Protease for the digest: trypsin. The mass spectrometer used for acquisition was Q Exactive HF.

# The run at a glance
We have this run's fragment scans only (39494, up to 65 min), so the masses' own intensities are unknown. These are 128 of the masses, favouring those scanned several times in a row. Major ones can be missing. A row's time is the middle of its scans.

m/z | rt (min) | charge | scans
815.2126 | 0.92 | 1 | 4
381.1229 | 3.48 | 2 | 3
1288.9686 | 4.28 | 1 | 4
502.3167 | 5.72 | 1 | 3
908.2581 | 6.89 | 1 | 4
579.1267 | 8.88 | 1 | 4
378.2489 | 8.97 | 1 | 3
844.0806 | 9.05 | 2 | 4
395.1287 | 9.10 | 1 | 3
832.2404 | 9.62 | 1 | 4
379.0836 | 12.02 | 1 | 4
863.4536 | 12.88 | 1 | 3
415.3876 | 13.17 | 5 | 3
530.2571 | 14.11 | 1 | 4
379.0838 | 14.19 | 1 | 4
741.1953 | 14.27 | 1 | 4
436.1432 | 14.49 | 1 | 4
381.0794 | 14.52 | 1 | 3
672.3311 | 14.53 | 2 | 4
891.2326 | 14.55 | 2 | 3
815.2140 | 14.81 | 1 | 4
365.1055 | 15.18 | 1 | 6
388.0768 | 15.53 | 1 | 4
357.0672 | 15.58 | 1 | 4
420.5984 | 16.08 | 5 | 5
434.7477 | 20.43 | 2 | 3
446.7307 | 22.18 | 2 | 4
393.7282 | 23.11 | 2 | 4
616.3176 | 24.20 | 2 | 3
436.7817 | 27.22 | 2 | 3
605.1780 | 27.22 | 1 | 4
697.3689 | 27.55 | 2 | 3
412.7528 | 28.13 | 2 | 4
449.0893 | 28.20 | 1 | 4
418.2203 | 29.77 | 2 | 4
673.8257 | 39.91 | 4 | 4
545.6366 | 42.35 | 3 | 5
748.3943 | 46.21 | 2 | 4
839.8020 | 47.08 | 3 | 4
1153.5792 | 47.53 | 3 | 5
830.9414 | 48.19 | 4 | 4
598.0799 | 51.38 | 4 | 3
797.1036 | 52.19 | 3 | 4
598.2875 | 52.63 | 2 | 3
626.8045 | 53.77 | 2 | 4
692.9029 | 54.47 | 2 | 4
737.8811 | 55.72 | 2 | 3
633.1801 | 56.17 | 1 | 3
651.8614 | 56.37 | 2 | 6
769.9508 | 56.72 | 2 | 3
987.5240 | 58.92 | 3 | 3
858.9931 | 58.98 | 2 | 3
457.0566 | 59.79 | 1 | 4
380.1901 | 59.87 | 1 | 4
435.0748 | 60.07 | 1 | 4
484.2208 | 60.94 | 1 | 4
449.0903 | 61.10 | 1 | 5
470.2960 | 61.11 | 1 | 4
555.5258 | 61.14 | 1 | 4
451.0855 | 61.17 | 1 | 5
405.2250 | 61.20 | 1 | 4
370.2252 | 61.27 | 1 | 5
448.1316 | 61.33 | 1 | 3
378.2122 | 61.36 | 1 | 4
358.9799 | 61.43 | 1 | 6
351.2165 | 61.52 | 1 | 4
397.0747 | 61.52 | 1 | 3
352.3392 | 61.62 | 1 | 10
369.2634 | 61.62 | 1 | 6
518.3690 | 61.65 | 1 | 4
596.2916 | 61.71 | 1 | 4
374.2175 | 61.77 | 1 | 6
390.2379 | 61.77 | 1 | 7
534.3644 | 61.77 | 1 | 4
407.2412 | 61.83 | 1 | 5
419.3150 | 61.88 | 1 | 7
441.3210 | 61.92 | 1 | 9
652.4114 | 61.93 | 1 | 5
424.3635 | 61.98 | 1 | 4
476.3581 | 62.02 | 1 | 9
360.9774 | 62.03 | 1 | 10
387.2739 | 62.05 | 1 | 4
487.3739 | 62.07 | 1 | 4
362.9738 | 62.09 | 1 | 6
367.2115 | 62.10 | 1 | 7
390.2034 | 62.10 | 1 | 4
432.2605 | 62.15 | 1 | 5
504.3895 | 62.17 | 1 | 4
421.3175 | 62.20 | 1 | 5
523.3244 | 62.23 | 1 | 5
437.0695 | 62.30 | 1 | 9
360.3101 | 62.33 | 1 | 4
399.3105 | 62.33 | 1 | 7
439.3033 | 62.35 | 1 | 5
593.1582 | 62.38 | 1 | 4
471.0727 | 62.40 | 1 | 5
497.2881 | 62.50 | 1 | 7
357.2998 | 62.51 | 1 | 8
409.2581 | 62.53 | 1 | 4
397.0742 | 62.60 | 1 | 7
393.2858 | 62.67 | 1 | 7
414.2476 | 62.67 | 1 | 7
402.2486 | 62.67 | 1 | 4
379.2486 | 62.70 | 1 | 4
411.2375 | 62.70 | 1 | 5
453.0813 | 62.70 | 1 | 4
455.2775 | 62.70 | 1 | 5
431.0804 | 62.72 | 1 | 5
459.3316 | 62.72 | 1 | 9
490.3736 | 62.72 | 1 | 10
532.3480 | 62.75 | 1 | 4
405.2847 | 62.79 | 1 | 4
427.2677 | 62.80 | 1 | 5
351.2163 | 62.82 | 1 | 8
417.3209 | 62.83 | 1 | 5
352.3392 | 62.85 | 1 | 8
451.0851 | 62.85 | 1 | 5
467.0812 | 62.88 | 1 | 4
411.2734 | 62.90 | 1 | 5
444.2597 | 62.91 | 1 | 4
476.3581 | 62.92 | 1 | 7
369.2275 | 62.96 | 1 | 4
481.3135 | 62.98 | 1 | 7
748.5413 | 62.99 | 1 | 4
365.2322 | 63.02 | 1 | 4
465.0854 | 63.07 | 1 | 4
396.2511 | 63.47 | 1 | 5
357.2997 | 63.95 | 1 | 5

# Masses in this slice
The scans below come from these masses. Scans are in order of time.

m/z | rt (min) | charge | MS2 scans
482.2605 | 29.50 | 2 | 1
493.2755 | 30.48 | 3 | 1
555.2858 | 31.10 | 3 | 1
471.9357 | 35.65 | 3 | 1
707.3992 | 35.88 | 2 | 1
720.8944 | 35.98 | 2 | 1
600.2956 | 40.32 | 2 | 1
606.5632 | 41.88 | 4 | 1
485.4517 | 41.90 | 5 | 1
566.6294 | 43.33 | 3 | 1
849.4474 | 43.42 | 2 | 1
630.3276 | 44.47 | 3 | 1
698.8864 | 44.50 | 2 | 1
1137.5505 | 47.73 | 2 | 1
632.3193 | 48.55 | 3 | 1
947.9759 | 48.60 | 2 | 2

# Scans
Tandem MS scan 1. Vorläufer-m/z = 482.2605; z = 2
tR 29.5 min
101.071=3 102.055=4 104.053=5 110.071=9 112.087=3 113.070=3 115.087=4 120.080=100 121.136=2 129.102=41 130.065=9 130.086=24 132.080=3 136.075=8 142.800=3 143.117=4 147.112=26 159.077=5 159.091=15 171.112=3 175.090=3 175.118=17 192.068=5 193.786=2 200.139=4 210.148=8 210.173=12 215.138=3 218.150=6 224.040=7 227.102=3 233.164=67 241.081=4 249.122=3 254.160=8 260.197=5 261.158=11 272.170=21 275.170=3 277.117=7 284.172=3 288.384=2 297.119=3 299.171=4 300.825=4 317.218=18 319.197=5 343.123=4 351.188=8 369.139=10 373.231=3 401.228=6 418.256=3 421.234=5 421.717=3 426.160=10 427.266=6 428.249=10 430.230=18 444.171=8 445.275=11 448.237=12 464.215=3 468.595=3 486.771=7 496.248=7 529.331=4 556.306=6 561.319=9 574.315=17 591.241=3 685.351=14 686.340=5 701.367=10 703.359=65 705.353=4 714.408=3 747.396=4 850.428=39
Match: LFEEQGIK (99%)
Peak labels: [(101.07, "imm. Q"), (102.06, "imm. E"), (120.08, "imm. F"), (129.10, "y1-H2O"), (130.09, "y1-NH3"), (143.12, "GI-CO internal"), (147.11, "y1"), (171.11, "GI internal"), (233.16, "a2"), (249.12, "FE-CO internal"), (260.20, "y2"), (261.16, "b2"), (277.12, "FE internal"), (299.17, "QGI internal"), (317.22, "y3"), (427.27, "y4-H2O"), (428.25, "y4-NH3"), (444.17, "EEQG internal"), (445.28, "y4"), (556.31, "y5-H2O"), (574.32, "y5"), (685.35, "y6-H2O"), (703.36, "y6"), (850.43, "y7")]

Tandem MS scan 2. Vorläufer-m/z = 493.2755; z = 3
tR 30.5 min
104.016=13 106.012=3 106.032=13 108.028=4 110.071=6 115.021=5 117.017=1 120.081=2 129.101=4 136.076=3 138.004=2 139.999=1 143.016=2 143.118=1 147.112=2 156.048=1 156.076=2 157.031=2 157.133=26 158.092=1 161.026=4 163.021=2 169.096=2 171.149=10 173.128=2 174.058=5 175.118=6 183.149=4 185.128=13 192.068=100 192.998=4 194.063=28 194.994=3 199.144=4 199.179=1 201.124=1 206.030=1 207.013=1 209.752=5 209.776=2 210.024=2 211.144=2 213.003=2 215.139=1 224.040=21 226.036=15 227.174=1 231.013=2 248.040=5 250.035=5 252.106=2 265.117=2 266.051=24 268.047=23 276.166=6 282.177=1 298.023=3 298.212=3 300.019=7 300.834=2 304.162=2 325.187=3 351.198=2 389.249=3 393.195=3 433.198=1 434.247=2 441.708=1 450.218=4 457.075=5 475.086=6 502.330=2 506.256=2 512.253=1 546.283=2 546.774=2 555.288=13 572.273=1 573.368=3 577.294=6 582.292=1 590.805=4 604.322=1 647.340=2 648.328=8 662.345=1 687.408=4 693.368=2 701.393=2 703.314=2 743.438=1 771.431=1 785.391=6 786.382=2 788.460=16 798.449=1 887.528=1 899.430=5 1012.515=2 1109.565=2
Match: ALLAPLNHAATETR (99%)
Peak labels: [(110.07, "imm. H"), (157.13, "a2"), (158.09, "y1-NH3"), (175.12, "y1"), (185.13, "b2"), (276.17, "y2"), (298.21, "b3"), (325.19, "PLN internal"), (393.20, "y7++"), (441.71, "y8-NH3++"), (450.22, "y8++"), (506.26, "y4"), (546.28, "y10-H2O++"), (546.77, "y10-NH3++"), (555.29, "y10++"), (577.29, "y5"), (582.29, "y11-NH3++"), (590.81, "y11++"), (604.32, "PLNHAA internal"), (647.34, "y12++"), (648.33, "y6"), (785.39, "y7"), (899.43, "y8"), (1012.52, "y9"), (1109.57, "y10")]

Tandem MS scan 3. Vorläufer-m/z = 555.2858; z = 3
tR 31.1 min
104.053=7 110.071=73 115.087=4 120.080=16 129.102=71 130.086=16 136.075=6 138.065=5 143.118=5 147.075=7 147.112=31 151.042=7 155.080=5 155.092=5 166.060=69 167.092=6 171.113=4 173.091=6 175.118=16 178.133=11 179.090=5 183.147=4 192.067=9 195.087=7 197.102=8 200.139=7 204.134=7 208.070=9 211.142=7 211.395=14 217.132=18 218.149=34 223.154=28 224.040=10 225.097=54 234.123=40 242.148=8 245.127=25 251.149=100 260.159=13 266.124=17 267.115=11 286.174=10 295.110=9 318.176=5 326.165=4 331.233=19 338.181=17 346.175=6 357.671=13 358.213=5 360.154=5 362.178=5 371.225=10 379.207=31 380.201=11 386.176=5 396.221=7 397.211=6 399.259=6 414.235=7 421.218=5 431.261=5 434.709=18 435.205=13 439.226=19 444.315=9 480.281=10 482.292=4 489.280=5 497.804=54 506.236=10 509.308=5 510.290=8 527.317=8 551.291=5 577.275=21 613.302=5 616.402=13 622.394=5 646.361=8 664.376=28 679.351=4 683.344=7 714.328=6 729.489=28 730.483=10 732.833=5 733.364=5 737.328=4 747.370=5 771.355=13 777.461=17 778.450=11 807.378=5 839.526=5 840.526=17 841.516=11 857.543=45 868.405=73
Match: SHLTPFLPGHAAMER (99%)
Peak labels: [(104.05, "imm. M"), (110.07, "imm. H"), (120.08, "imm. F"), (175.12, "y1"), (197.10, "a2"), (225.10, "b2"), (266.12, "GHA internal"), (338.18, "b3"), (346.18, "TPF internal"), (357.67, "y6++"), (358.21, "PFL internal"), (386.18, "y7++"), (421.22, "b4-H2O"), (434.71, "y8++"), (435.21, "y3"), (439.23, "b4"), (506.24, "y4"), (577.28, "y5"), (613.30, "y11++"), (683.34, "b6"), (714.33, "y6"), (771.36, "y7"), (868.41, "y8")]
Further peaks fit a co-eluting peptide: IHQLTAILAK (2+), giving y1 147.11, y2 218.15, b2 251.15, y3 331.23, b3 379.21, y4 444.32, y6 616.40, b6 664.38, b7 777.46, y8 857.54

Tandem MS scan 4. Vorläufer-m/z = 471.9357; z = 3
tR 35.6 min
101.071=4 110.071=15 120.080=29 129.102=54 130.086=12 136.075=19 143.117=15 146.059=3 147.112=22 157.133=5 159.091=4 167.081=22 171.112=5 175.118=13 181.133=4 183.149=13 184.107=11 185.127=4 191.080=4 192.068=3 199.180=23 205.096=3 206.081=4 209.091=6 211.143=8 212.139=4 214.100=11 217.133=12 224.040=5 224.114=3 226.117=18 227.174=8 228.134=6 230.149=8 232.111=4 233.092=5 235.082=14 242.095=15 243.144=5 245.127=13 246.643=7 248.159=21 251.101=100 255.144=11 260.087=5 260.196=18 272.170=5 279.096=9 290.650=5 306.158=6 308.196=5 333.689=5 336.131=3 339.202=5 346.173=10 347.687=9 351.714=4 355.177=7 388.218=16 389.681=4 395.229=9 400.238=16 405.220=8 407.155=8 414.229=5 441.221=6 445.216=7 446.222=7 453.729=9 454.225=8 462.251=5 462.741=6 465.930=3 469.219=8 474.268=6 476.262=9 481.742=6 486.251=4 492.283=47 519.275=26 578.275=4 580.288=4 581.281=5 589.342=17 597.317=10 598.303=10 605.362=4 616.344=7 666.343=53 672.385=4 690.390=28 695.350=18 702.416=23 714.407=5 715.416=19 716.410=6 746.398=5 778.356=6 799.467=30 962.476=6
Match: QMLNKPPLPFTK (99%)
Peak labels: [(101.07, "a1"), (120.08, "imm. F"), (129.10, "y1-H2O"), (130.09, "y1-NH3"), (147.11, "y1"), (230.15, "y2-H2O"), (232.11, "a2"), (242.10, "b2-H2O"), (246.64, "y4++"), (248.16, "y2"), (308.20, "PPL internal"), (346.17, "PFT internal"), (347.69, "b6-H2O++"), (351.71, "y6++"), (355.18, "b3-H2O"), (395.23, "y3"), (400.24, "y7++"), (405.22, "b7++"), (465.93, "precursor-H2O+++"), (469.22, "b4-H2O"), (474.27, "y4-H2O"), (492.28, "y4"), (597.32, "b5-H2O"), (598.30, "b5-NH3"), (605.36, "y5"), (695.35, "b6-NH3"), (702.42, "y6"), (799.47, "y7")]

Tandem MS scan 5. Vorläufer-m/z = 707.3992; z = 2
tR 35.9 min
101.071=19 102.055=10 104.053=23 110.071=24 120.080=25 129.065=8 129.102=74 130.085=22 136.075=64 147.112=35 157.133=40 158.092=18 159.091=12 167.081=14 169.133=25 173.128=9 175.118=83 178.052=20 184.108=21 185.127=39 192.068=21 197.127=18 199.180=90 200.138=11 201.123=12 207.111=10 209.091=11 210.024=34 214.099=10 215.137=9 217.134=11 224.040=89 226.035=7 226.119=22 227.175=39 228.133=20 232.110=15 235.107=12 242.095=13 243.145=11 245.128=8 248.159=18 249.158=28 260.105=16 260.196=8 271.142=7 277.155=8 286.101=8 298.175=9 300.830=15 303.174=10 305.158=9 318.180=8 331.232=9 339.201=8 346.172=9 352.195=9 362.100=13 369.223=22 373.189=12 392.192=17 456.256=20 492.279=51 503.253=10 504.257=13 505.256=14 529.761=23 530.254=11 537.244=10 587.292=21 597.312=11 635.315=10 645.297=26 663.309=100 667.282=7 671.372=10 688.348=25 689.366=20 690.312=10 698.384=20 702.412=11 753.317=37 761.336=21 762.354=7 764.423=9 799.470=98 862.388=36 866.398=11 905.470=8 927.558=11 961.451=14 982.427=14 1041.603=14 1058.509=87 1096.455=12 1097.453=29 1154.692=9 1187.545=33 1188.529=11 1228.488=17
Same neutral mass as scan 4, at another charge and at about the same time. Shared peaks include scan 4's y1, y2, y4, y6 and y7.
Match: QMLNKPPLPFTK (99%)
Peak labels: [(101.07, "a1"), (104.05, "imm. M"), (120.08, "imm. F"), (129.10, "y1-H2O"), (130.09, "y1-NH3"), (147.11, "y1"), (232.11, "a2"), (242.10, "b2-H2O"), (248.16, "y2"), (260.11, "b2"), (373.19, "b3"), (492.28, "y4"), (597.31, "b5-H2O"), (698.38, "precursor-H2O++"), (702.41, "y6"), (799.47, "y7"), (927.56, "y8"), (1041.60, "y9"), (1154.69, "y10")]

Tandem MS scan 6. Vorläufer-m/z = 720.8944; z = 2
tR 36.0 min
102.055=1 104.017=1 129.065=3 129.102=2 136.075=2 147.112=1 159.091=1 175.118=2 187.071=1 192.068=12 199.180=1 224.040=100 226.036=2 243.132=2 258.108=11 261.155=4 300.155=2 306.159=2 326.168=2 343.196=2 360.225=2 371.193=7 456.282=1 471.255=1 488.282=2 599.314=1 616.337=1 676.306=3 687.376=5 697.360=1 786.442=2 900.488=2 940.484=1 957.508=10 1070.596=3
Match: AGELIGNVAQQVGGK (99%)
Peak labels: [(102.06, "imm. E"), (129.07, "b2"), (129.10, "y1-H2O"), (147.11, "y1"), (258.11, "b3"), (261.16, "y3"), (300.16, "GEL internal"), (343.20, "y4-NH3"), (360.23, "y4"), (371.19, "b4"), (471.26, "y5-NH3"), (488.28, "y5"), (599.31, "y6-NH3"), (616.34, "y6"), (687.38, "y7"), (786.44, "y8"), (900.49, "y9"), (940.48, "y10-NH3"), (957.51, "y10"), (1070.60, "y11")]

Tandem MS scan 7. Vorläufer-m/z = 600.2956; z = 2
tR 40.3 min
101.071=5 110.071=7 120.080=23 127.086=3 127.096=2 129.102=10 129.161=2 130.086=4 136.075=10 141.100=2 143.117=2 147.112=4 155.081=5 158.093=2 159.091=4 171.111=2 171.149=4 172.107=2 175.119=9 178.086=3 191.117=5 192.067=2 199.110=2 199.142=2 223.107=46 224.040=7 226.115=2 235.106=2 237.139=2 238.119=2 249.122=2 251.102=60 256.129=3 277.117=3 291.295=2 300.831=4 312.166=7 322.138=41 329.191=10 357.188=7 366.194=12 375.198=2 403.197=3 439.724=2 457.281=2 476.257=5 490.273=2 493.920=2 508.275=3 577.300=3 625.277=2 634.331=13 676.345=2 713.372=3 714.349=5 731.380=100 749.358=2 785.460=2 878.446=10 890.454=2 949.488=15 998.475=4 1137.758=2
Match: SYAFPGTFPGR (99%)
Peak labels: [(120.08, "imm. F"), (127.09, "PG-CO internal"), (136.08, "imm. Y"), (155.08, "PG internal"), (158.09, "y1-NH3"), (175.12, "y1"), (223.11, "a2"), (235.11, "YA internal"), (238.12, "PGT-H2O internal"), (249.12, "TF internal"), (251.10, "b2"), (256.13, "PGT internal"), (312.17, "y3-NH3"), (322.14, "b3"), (329.19, "y3"), (357.19, "y7-H2O++"), (366.19, "y7++"), (403.20, "FPGT internal"), (439.72, "y8++"), (476.26, "y4"), (577.30, "y5"), (634.33, "y6"), (713.37, "y7-H2O"), (714.35, "y7-NH3"), (731.38, "y7"), (878.45, "y8"), (949.49, "y9")]

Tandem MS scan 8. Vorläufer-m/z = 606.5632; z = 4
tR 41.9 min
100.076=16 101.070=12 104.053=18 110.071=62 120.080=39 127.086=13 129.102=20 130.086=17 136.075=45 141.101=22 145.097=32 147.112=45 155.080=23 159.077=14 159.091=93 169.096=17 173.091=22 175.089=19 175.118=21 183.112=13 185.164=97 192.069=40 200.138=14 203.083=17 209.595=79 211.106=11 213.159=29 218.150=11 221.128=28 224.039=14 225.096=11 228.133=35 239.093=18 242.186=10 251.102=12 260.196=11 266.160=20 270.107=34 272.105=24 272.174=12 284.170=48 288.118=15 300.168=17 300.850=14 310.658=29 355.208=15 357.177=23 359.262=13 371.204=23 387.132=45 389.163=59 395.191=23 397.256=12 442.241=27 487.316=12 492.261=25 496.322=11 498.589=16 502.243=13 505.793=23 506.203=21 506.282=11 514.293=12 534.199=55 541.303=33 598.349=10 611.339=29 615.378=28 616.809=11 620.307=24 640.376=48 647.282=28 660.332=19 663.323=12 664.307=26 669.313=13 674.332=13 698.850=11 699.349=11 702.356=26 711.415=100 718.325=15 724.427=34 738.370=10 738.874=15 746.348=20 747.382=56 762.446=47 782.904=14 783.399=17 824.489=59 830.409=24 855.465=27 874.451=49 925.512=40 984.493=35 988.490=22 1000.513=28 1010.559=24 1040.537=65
Match: LVPC[+71.0371]DFIAPAISHNPLGDHHAK (90%)
Peak labels: [(110.07, "imm. H"), (120.08, "imm. F"), (129.10, "y1-H2O"), (130.09, "y1-NH3"), (147.11, "y1"), (185.16, "a2"), (200.14, "y2-H2O"), (213.16, "b2"), (218.15, "y2"), (355.21, "y3"), (387.13, "PC[+71.0371]D internal"), (492.26, "y4"), (498.59, "y14+++"), (534.20, "PC[+71.0371]DF internal"), (647.28, "y6-NH3"), (664.31, "y6"), (698.85, "y13++"), (699.35, "y13++ 13C"), (718.33, "PC[+71.0371]DFIA internal"), (738.37, "y14-H2O++"), (738.87, "y14-NH3++"), (746.35, "b6"), (747.38, "y14++"), (782.90, "y15++"), (783.40, "y15++ 13C"), (874.45, "y8"), (988.49, "y9")]
Further peaks fit a co-eluting peptide: MAWLAVVASHK (2+), giving b2 203.08, y2 284.17, y3 371.20, b3 389.16, y4 442.24, b4 502.24, y5 541.30, y6 640.38, y7 711.42

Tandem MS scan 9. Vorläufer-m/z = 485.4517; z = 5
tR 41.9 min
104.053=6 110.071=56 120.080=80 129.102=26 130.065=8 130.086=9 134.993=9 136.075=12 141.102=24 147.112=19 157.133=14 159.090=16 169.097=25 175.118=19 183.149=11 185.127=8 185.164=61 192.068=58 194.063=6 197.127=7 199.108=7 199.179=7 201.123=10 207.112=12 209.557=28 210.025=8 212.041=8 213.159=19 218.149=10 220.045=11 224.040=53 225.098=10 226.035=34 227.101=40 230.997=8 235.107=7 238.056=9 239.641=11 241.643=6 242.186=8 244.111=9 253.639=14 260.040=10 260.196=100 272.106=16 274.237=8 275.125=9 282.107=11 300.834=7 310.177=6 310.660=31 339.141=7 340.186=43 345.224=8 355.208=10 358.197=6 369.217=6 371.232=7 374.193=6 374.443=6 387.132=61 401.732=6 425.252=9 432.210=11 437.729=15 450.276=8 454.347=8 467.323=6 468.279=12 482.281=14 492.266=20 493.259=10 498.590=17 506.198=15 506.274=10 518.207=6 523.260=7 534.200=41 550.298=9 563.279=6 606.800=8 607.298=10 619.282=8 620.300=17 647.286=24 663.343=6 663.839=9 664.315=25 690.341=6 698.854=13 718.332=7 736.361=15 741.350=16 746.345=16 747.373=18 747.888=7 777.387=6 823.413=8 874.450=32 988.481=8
The same neutral mass as scan 8, in a different charge state and at about the same time. Recurring here: that scan's y3, y4, y6, y8, y9, y13++, y14++ and y14+++.
Match: LVPC[+71.0371]DFIAPAISHNPLGDHHAK (90%)
Peak labels: [(110.07, "imm. H"), (120.08, "imm. F"), (129.10, "y1-H2O"), (130.09, "y1-NH3"), (147.11, "y1"), (185.16, "a2"), (201.12, "y2-NH3"), (213.16, "b2"), (218.15, "y2"), (339.14, "SHN internal"), (355.21, "y3"), (387.13, "PC[+71.0371]D internal"), (437.73, "y8++"), (492.27, "y4"), (498.59, "y14+++"), (506.27, "PAISH internal"), (534.20, "PC[+71.0371]DF internal"), (563.28, "y10++"), (606.80, "y11++"), (607.30, "y5"), (647.29, "y6-NH3"), (663.34, "y12++"), (663.84, "y12++ 13C"), (664.32, "y6"), (690.34, "b19+++"), (698.85, "y13++"), (746.35, "b6"), (747.37, "y14++"), (777.39, "y7"), (874.45, "y8"), (988.48, "y9")]

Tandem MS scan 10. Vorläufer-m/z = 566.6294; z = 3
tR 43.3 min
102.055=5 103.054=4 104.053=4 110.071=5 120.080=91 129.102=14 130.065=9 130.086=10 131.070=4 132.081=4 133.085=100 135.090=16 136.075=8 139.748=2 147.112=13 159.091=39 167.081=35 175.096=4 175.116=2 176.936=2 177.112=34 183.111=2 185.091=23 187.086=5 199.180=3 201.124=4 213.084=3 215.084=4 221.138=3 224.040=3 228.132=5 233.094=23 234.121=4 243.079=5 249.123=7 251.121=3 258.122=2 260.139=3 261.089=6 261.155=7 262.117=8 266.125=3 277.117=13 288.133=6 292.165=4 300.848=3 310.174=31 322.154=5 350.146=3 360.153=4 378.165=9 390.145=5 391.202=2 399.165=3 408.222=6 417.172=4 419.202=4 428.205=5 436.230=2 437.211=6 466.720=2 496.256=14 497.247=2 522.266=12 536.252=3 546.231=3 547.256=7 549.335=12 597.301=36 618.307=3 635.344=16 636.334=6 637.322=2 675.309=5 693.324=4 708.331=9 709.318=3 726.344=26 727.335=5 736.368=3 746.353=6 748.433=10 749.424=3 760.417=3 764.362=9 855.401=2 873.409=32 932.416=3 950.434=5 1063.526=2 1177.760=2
Match: EVAHQAGAWLINFNK (99%)
Peak labels: [(102.06, "a1"), (110.07, "imm. H"), (120.08, "imm. F"), (129.10, "y1-H2O"), (130.09, "y1-NH3"), (147.11, "y1"), (159.09, "imm. W"), (201.12, "a2"), (261.16, "y2"), (391.20, "y3-NH3"), (408.22, "y3"), (419.20, "b4-H2O"), (436.23, "VAHQ internal"), (437.21, "b4"), (466.72, "b9-H2O++"), (522.27, "y4"), (547.26, "b5-H2O"), (618.31, "b6-H2O"), (635.34, "y5"), (637.32, "b12-NH3++"), (675.31, "b7-H2O"), (693.32, "b7"), (736.37, "a8"), (746.35, "b8-H2O"), (748.43, "y6"), (764.36, "b8"), (932.42, "b9-H2O"), (950.43, "b9"), (1063.53, "b10")]
Further peaks fit a co-eluting peptide: EMFETWYK (2+), giving b2 261.09, y2 310.17, y3 496.26, y4 597.30, y5 726.34, y6 873.41

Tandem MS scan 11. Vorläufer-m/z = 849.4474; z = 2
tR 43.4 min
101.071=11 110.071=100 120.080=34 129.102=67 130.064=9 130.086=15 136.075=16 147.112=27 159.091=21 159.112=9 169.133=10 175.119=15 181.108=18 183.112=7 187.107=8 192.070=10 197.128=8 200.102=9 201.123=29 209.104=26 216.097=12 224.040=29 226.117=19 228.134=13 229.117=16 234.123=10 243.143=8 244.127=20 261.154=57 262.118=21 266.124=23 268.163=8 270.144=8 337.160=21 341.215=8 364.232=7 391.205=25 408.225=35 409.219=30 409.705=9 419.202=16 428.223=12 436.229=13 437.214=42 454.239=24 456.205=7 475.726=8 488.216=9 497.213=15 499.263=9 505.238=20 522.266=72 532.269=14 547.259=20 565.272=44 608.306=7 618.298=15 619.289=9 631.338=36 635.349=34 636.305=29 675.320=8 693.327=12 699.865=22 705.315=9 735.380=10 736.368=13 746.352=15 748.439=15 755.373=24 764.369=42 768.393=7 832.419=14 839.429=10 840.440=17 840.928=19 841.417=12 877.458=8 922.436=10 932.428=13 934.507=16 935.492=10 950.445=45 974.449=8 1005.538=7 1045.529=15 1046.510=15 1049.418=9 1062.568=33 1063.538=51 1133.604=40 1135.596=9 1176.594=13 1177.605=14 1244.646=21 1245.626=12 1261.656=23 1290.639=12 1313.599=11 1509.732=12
The same neutral mass as scan 10, in a different charge state and at about the same time. The peaks in common include scan 10's b9, b10, y1, y2, y3, y4, y5 and y6.
Match: EVAHQAGAWLINFNK (90%)
Peak labels: [(101.07, "imm. Q"), (110.07, "imm. H"), (120.08, "imm. F"), (129.10, "y1-H2O"), (130.09, "y1-NH3"), (147.11, "y1"), (159.09, "imm. W"), (181.11, "AH-CO internal"), (200.10, "QA internal"), (201.12, "a2"), (209.10, "AH internal"), (228.13, "IN internal"), (229.12, "b2"), (234.12, "NF-CO internal"), (243.14, "y2-H2O"), (244.13, "y2-NH3"), (261.15, "y2"), (262.12, "NF internal"), (266.12, "HQ internal"), (337.16, "AHQ internal"), (341.22, "LIN internal"), (391.21, "y3-NH3"), (408.23, "y3"), (409.22, "a4"), (419.20, "b4-H2O"), (436.23, "VAHQ internal"), (437.21, "b4"), (475.73, "b9++"), (505.24, "y4-NH3"), (522.27, "y4"), (532.27, "b10++"), (547.26, "b5-H2O"), (565.27, "b5"), (618.30, "b6-H2O"), (619.29, "b6-NH3"), (631.34, "y11++"), (635.35, "y5"), (636.31, "b6"), (675.32, "b7-H2O"), (693.33, "b7"), (699.87, "y12++"), (735.38, "y13++"), (736.37, "a8"), (746.35, "b8-H2O"), (748.44, "y6"), (764.37, "b8"), (840.44, "precursor-H2O++"), (840.93, "precursor-NH3++"), (932.43, "b9-H2O"), (934.51, "y7"), (950.45, "b9"), (1005.54, "y8"), (1045.53, "b10-H2O"), (1046.51, "b10-NH3"), (1062.57, "y9"), (1063.54, "b10"), (1133.60, "y10"), (1176.59, "b11"), (1177.61, "b11 13C"), (1244.65, "y11-NH3"), (1261.66, "y11"), (1290.64, "b12")]

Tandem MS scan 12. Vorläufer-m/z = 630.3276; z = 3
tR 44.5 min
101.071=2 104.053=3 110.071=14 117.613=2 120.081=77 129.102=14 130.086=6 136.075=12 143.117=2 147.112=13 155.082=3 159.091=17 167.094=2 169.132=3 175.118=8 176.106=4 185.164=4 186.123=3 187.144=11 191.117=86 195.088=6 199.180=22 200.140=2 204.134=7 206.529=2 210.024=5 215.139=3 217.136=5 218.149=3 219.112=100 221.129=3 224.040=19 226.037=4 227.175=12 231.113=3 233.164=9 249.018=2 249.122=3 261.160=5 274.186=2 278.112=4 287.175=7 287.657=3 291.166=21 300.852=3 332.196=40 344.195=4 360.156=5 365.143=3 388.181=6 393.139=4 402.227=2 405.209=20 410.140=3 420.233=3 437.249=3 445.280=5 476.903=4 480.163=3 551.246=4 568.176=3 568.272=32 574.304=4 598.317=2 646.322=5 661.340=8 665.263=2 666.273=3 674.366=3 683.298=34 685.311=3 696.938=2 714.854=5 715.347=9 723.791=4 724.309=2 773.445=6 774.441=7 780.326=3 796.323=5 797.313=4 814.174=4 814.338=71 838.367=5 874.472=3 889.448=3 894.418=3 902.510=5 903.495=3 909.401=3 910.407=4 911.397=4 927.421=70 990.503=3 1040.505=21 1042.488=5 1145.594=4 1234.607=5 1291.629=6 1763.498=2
Match: FTIVHGPFSELSHYVR (99%)
Peak labels: [(110.07, "imm. H"), (120.08, "imm. F"), (136.08, "imm. Y"), (175.12, "y1"), (221.13, "a2"), (231.11, "b2-H2O"), (249.12, "b2"), (274.19, "y2"), (287.66, "y4++"), (344.20, "b3-H2O"), (437.25, "y3"), (574.30, "y4"), (646.32, "y11++"), (661.34, "y5"), (714.85, "y12++"), (990.50, "y8"), (1234.61, "y10"), (1291.63, "y11")]
Further peaks fit a co-eluting peptide: AFILMDYNSGK (2+), giving y1 147.11, y2 204.13, b2 219.11, y3 291.17, b3 332.20, y4 405.21, b4 445.28, y5 568.27, y6 683.30, y7 814.34, y8 927.42, y9 1040.51

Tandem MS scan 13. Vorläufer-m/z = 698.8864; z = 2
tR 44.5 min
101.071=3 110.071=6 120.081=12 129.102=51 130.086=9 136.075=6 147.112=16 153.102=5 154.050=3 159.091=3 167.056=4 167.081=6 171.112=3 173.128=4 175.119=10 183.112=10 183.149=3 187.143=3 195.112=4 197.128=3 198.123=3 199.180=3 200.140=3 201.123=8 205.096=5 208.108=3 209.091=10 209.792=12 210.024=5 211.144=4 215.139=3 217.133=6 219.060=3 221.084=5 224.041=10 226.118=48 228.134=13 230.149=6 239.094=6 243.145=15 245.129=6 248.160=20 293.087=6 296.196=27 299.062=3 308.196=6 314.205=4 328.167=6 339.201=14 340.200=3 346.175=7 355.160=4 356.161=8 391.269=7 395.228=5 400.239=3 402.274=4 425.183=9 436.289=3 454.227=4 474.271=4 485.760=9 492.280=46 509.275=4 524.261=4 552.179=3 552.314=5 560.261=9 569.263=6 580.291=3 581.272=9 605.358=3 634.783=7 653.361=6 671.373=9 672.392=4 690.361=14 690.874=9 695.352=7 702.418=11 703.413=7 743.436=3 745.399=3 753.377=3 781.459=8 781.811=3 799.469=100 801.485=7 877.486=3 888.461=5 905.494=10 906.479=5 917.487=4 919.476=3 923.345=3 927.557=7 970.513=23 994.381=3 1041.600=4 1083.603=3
Compared with scan 5, this peptide measures about 17.03 Da lighter. Shared peaks include that scan's y1, y2, y4, y6, y7, y8 and y9. Moved by the same mass: that scan's b3 to 356.16.
Match: [Gln->pyro-Glu]-QMLNKPPLPFTK (99%)
Peak labels: [(101.07, "imm. Q"), (120.08, "imm. F"), (129.10, "y1-H2O"), (130.09, "y1-NH3"), (147.11, "y1"), (230.15, "y2-H2O"), (248.16, "y2"), (308.20, "PPL internal"), (328.17, "a3"), (346.18, "PFT internal"), (356.16, "b3"), (395.23, "y3"), (400.24, "y7++"), (436.29, "KPPL internal"), (474.27, "y4-H2O"), (492.28, "y4"), (552.31, "PPLPF internal"), (580.29, "b5-H2O"), (581.27, "b5-NH3"), (605.36, "y5"), (653.36, "PPLPFT internal"), (690.36, "precursor-NH3++"), (695.35, "b6"), (702.42, "y6"), (781.46, "y7-H2O"), (799.47, "y7"), (888.46, "b8-NH3"), (905.49, "b8"), (927.56, "y8"), (1041.60, "y9")]

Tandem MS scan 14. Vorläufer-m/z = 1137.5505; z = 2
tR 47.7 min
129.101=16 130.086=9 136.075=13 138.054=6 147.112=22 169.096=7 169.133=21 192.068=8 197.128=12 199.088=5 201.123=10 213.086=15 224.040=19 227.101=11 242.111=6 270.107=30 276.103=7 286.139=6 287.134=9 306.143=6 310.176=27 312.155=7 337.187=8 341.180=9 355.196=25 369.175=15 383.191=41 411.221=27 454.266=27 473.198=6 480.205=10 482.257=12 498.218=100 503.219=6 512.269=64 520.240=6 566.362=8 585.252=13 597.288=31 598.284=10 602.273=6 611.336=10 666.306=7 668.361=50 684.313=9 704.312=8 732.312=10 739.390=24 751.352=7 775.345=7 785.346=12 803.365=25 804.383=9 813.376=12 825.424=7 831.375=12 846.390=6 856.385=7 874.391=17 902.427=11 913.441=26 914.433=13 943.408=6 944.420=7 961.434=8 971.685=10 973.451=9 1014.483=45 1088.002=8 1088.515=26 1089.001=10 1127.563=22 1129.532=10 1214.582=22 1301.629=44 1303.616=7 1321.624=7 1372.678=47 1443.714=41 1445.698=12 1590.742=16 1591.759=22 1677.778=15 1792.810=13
Match: VPDGLDSFAASSITC[+71.0371]AGVTTYK (90%)
Peak labels: [(129.10, "y1-H2O"), (130.09, "y1-NH3"), (136.08, "imm. Y"), (147.11, "y1"), (169.13, "a2"), (197.13, "b2"), (201.12, "SI internal"), (213.09, "PD internal"), (270.11, "PDG internal"), (286.14, "DGL internal"), (306.14, "SFA internal"), (310.18, "y2"), (312.16, "b3"), (341.18, "a4"), (369.18, "b4"), (383.19, "PDGL internal"), (411.22, "y3"), (454.27, "a5"), (482.26, "b5"), (498.22, "PDGLD internal"), (512.27, "y4"), (585.25, "PDGLDS internal"), (597.29, "b6"), (611.34, "y5"), (666.31, "b7-H2O"), (668.36, "y6"), (684.31, "b7"), (739.39, "y7"), (813.38, "b8-H2O"), (831.38, "b8"), (902.43, "b9"), (913.44, "y8"), (973.45, "b10"), (1014.48, "y9"), (1088.00, "y21++"), (1127.56, "y10"), (1129.53, "b12-H2O"), (1214.58, "y11"), (1301.63, "y12"), (1372.68, "y13"), (1443.71, "y14"), (1590.74, "y15"), (1677.78, "y16"), (1792.81, "y17")]

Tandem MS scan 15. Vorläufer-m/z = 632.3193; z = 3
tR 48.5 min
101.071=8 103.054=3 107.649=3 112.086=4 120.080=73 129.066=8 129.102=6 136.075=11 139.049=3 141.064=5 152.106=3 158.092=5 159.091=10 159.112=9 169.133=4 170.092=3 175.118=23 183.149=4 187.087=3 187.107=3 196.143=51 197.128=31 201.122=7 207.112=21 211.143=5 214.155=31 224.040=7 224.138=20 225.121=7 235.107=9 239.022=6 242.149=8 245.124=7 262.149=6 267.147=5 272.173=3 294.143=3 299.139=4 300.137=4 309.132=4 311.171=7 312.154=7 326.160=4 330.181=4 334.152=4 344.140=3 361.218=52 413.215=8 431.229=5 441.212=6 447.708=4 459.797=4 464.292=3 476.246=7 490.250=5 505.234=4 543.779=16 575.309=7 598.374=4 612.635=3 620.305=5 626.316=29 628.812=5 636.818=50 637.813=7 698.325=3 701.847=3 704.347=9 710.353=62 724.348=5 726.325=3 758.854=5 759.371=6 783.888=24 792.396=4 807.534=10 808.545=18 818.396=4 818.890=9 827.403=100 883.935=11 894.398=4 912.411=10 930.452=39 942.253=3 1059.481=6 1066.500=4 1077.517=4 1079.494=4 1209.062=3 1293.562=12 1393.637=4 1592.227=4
Match: QLSFFWRPEEVDVSR (99%)
Peak labels: [(101.07, "a1"), (112.09, "imm. R-NH3"), (120.08, "imm. F"), (158.09, "y1-NH3"), (159.09, "imm. W"), (159.11, "VS-CO internal"), (175.12, "y1"), (187.11, "VS internal"), (201.12, "LS internal"), (207.11, "SF-CO internal"), (214.16, "a2"), (224.14, "b2-H2O"), (225.12, "b2-NH3"), (235.11, "SF internal"), (242.15, "b2"), (245.12, "y2-NH3"), (262.15, "y2"), (311.17, "b3-H2O"), (312.15, "b3-NH3"), (334.15, "FW internal"), (361.22, "y3"), (476.25, "b4"), (543.78, "y9++"), (575.31, "y5"), (626.32, "precursor-H2O+++"), (636.82, "y10++"), (701.85, "b11-NH3++"), (704.35, "y6"), (710.35, "b11++"), (758.85, "b12-H2O++"), (783.89, "y12++"), (818.40, "y13-H2O++"), (818.89, "y13-NH3++"), (827.40, "y13++"), (883.94, "y14++"), (930.45, "y8")]

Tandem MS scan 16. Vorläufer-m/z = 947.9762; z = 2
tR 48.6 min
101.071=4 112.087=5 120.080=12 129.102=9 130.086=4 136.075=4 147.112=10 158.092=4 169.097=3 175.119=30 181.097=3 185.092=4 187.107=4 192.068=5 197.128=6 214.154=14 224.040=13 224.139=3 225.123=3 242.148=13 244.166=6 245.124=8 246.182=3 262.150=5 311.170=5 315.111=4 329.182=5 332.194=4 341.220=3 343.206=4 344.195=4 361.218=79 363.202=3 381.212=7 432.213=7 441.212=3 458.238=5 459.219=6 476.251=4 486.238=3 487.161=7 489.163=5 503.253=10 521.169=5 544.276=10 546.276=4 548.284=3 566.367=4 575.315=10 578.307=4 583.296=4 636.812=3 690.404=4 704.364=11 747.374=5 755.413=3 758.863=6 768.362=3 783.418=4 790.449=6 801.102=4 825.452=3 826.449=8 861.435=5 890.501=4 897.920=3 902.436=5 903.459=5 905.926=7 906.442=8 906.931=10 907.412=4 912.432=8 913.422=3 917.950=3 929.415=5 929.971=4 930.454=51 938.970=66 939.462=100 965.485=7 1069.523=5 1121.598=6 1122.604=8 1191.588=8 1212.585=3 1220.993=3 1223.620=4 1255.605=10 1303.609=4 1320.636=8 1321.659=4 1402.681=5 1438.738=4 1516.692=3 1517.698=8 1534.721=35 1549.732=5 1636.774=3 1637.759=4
The same neutral mass as scan 15, in a different charge state and at about the same time. Shared peaks include scan 15's b4, y1, y2, y3, y5, y6, y8 and y10++.
Match: QLSFFWRPEEVDVSR (99%)
Peak labels: [(101.07, "a1"), (112.09, "imm. R-NH3"), (120.08, "imm. F"), (158.09, "y1-NH3"), (169.10, "VS-H2O internal"), (175.12, "y1"), (187.11, "VS internal"), (214.15, "a2"), (224.14, "b2-H2O"), (225.12, "b2-NH3"), (242.15, "b2"), (245.12, "y2-NH3"), (262.15, "y2"), (311.17, "b3-H2O"), (329.18, "b3"), (343.21, "y3-H2O"), (344.20, "y3-NH3"), (361.22, "y3"), (458.24, "b4-H2O"), (459.22, "b4-NH3"), (476.25, "b4"), (575.32, "y5"), (636.81, "y10++"), (704.36, "y6"), (758.86, "b12-H2O++"), (912.43, "y8-H2O"), (913.42, "y8-NH3"), (930.45, "y8"), (938.97, "precursor-H2O++"), (939.46, "precursor-NH3++"), (965.49, "b7"), (1069.52, "y9-NH3"), (1191.59, "b9"), (1255.61, "y10-NH3"), (1303.61, "b10-NH3"), (1320.64, "b10"), (1402.68, "b11-NH3"), (1516.69, "b12-H2O"), (1517.70, "b12-NH3"), (1534.72, "b12"), (1549.73, "y12-NH3"), (1636.77, "y13-NH3")]

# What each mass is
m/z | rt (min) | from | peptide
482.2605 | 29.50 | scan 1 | LFEEQGIK
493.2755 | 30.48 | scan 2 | ALLAPLNHAATETR
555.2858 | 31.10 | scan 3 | SHLTPFLPGHAAMER
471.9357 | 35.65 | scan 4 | QMLNKPPLPFTK
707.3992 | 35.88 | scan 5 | QMLNKPPLPFTK
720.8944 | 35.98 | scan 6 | AGELIGNVAQQVGGK
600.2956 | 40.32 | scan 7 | SYAFPGTFPGR
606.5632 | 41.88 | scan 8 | LVPC[+71.0371]DFIAPAISHNPLGDHHAK
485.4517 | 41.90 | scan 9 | LVPC[+71.0371]DFIAPAISHNPLGDHHAK
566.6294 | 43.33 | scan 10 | EVAHQAGAWLINFNK
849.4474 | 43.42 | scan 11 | EVAHQAGAWLINFNK
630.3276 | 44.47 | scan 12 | FTIVHGPFSELSHYVR
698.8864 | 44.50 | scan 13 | [Gln->pyro-Glu]-QMLNKPPLPFTK
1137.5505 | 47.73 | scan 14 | VPDGLDSFAASSITC[+71.0371]AGVTTYK
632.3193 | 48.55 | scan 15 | QLSFFWRPEEVDVSR
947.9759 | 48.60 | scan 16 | QLSFFWRPEEVDVSR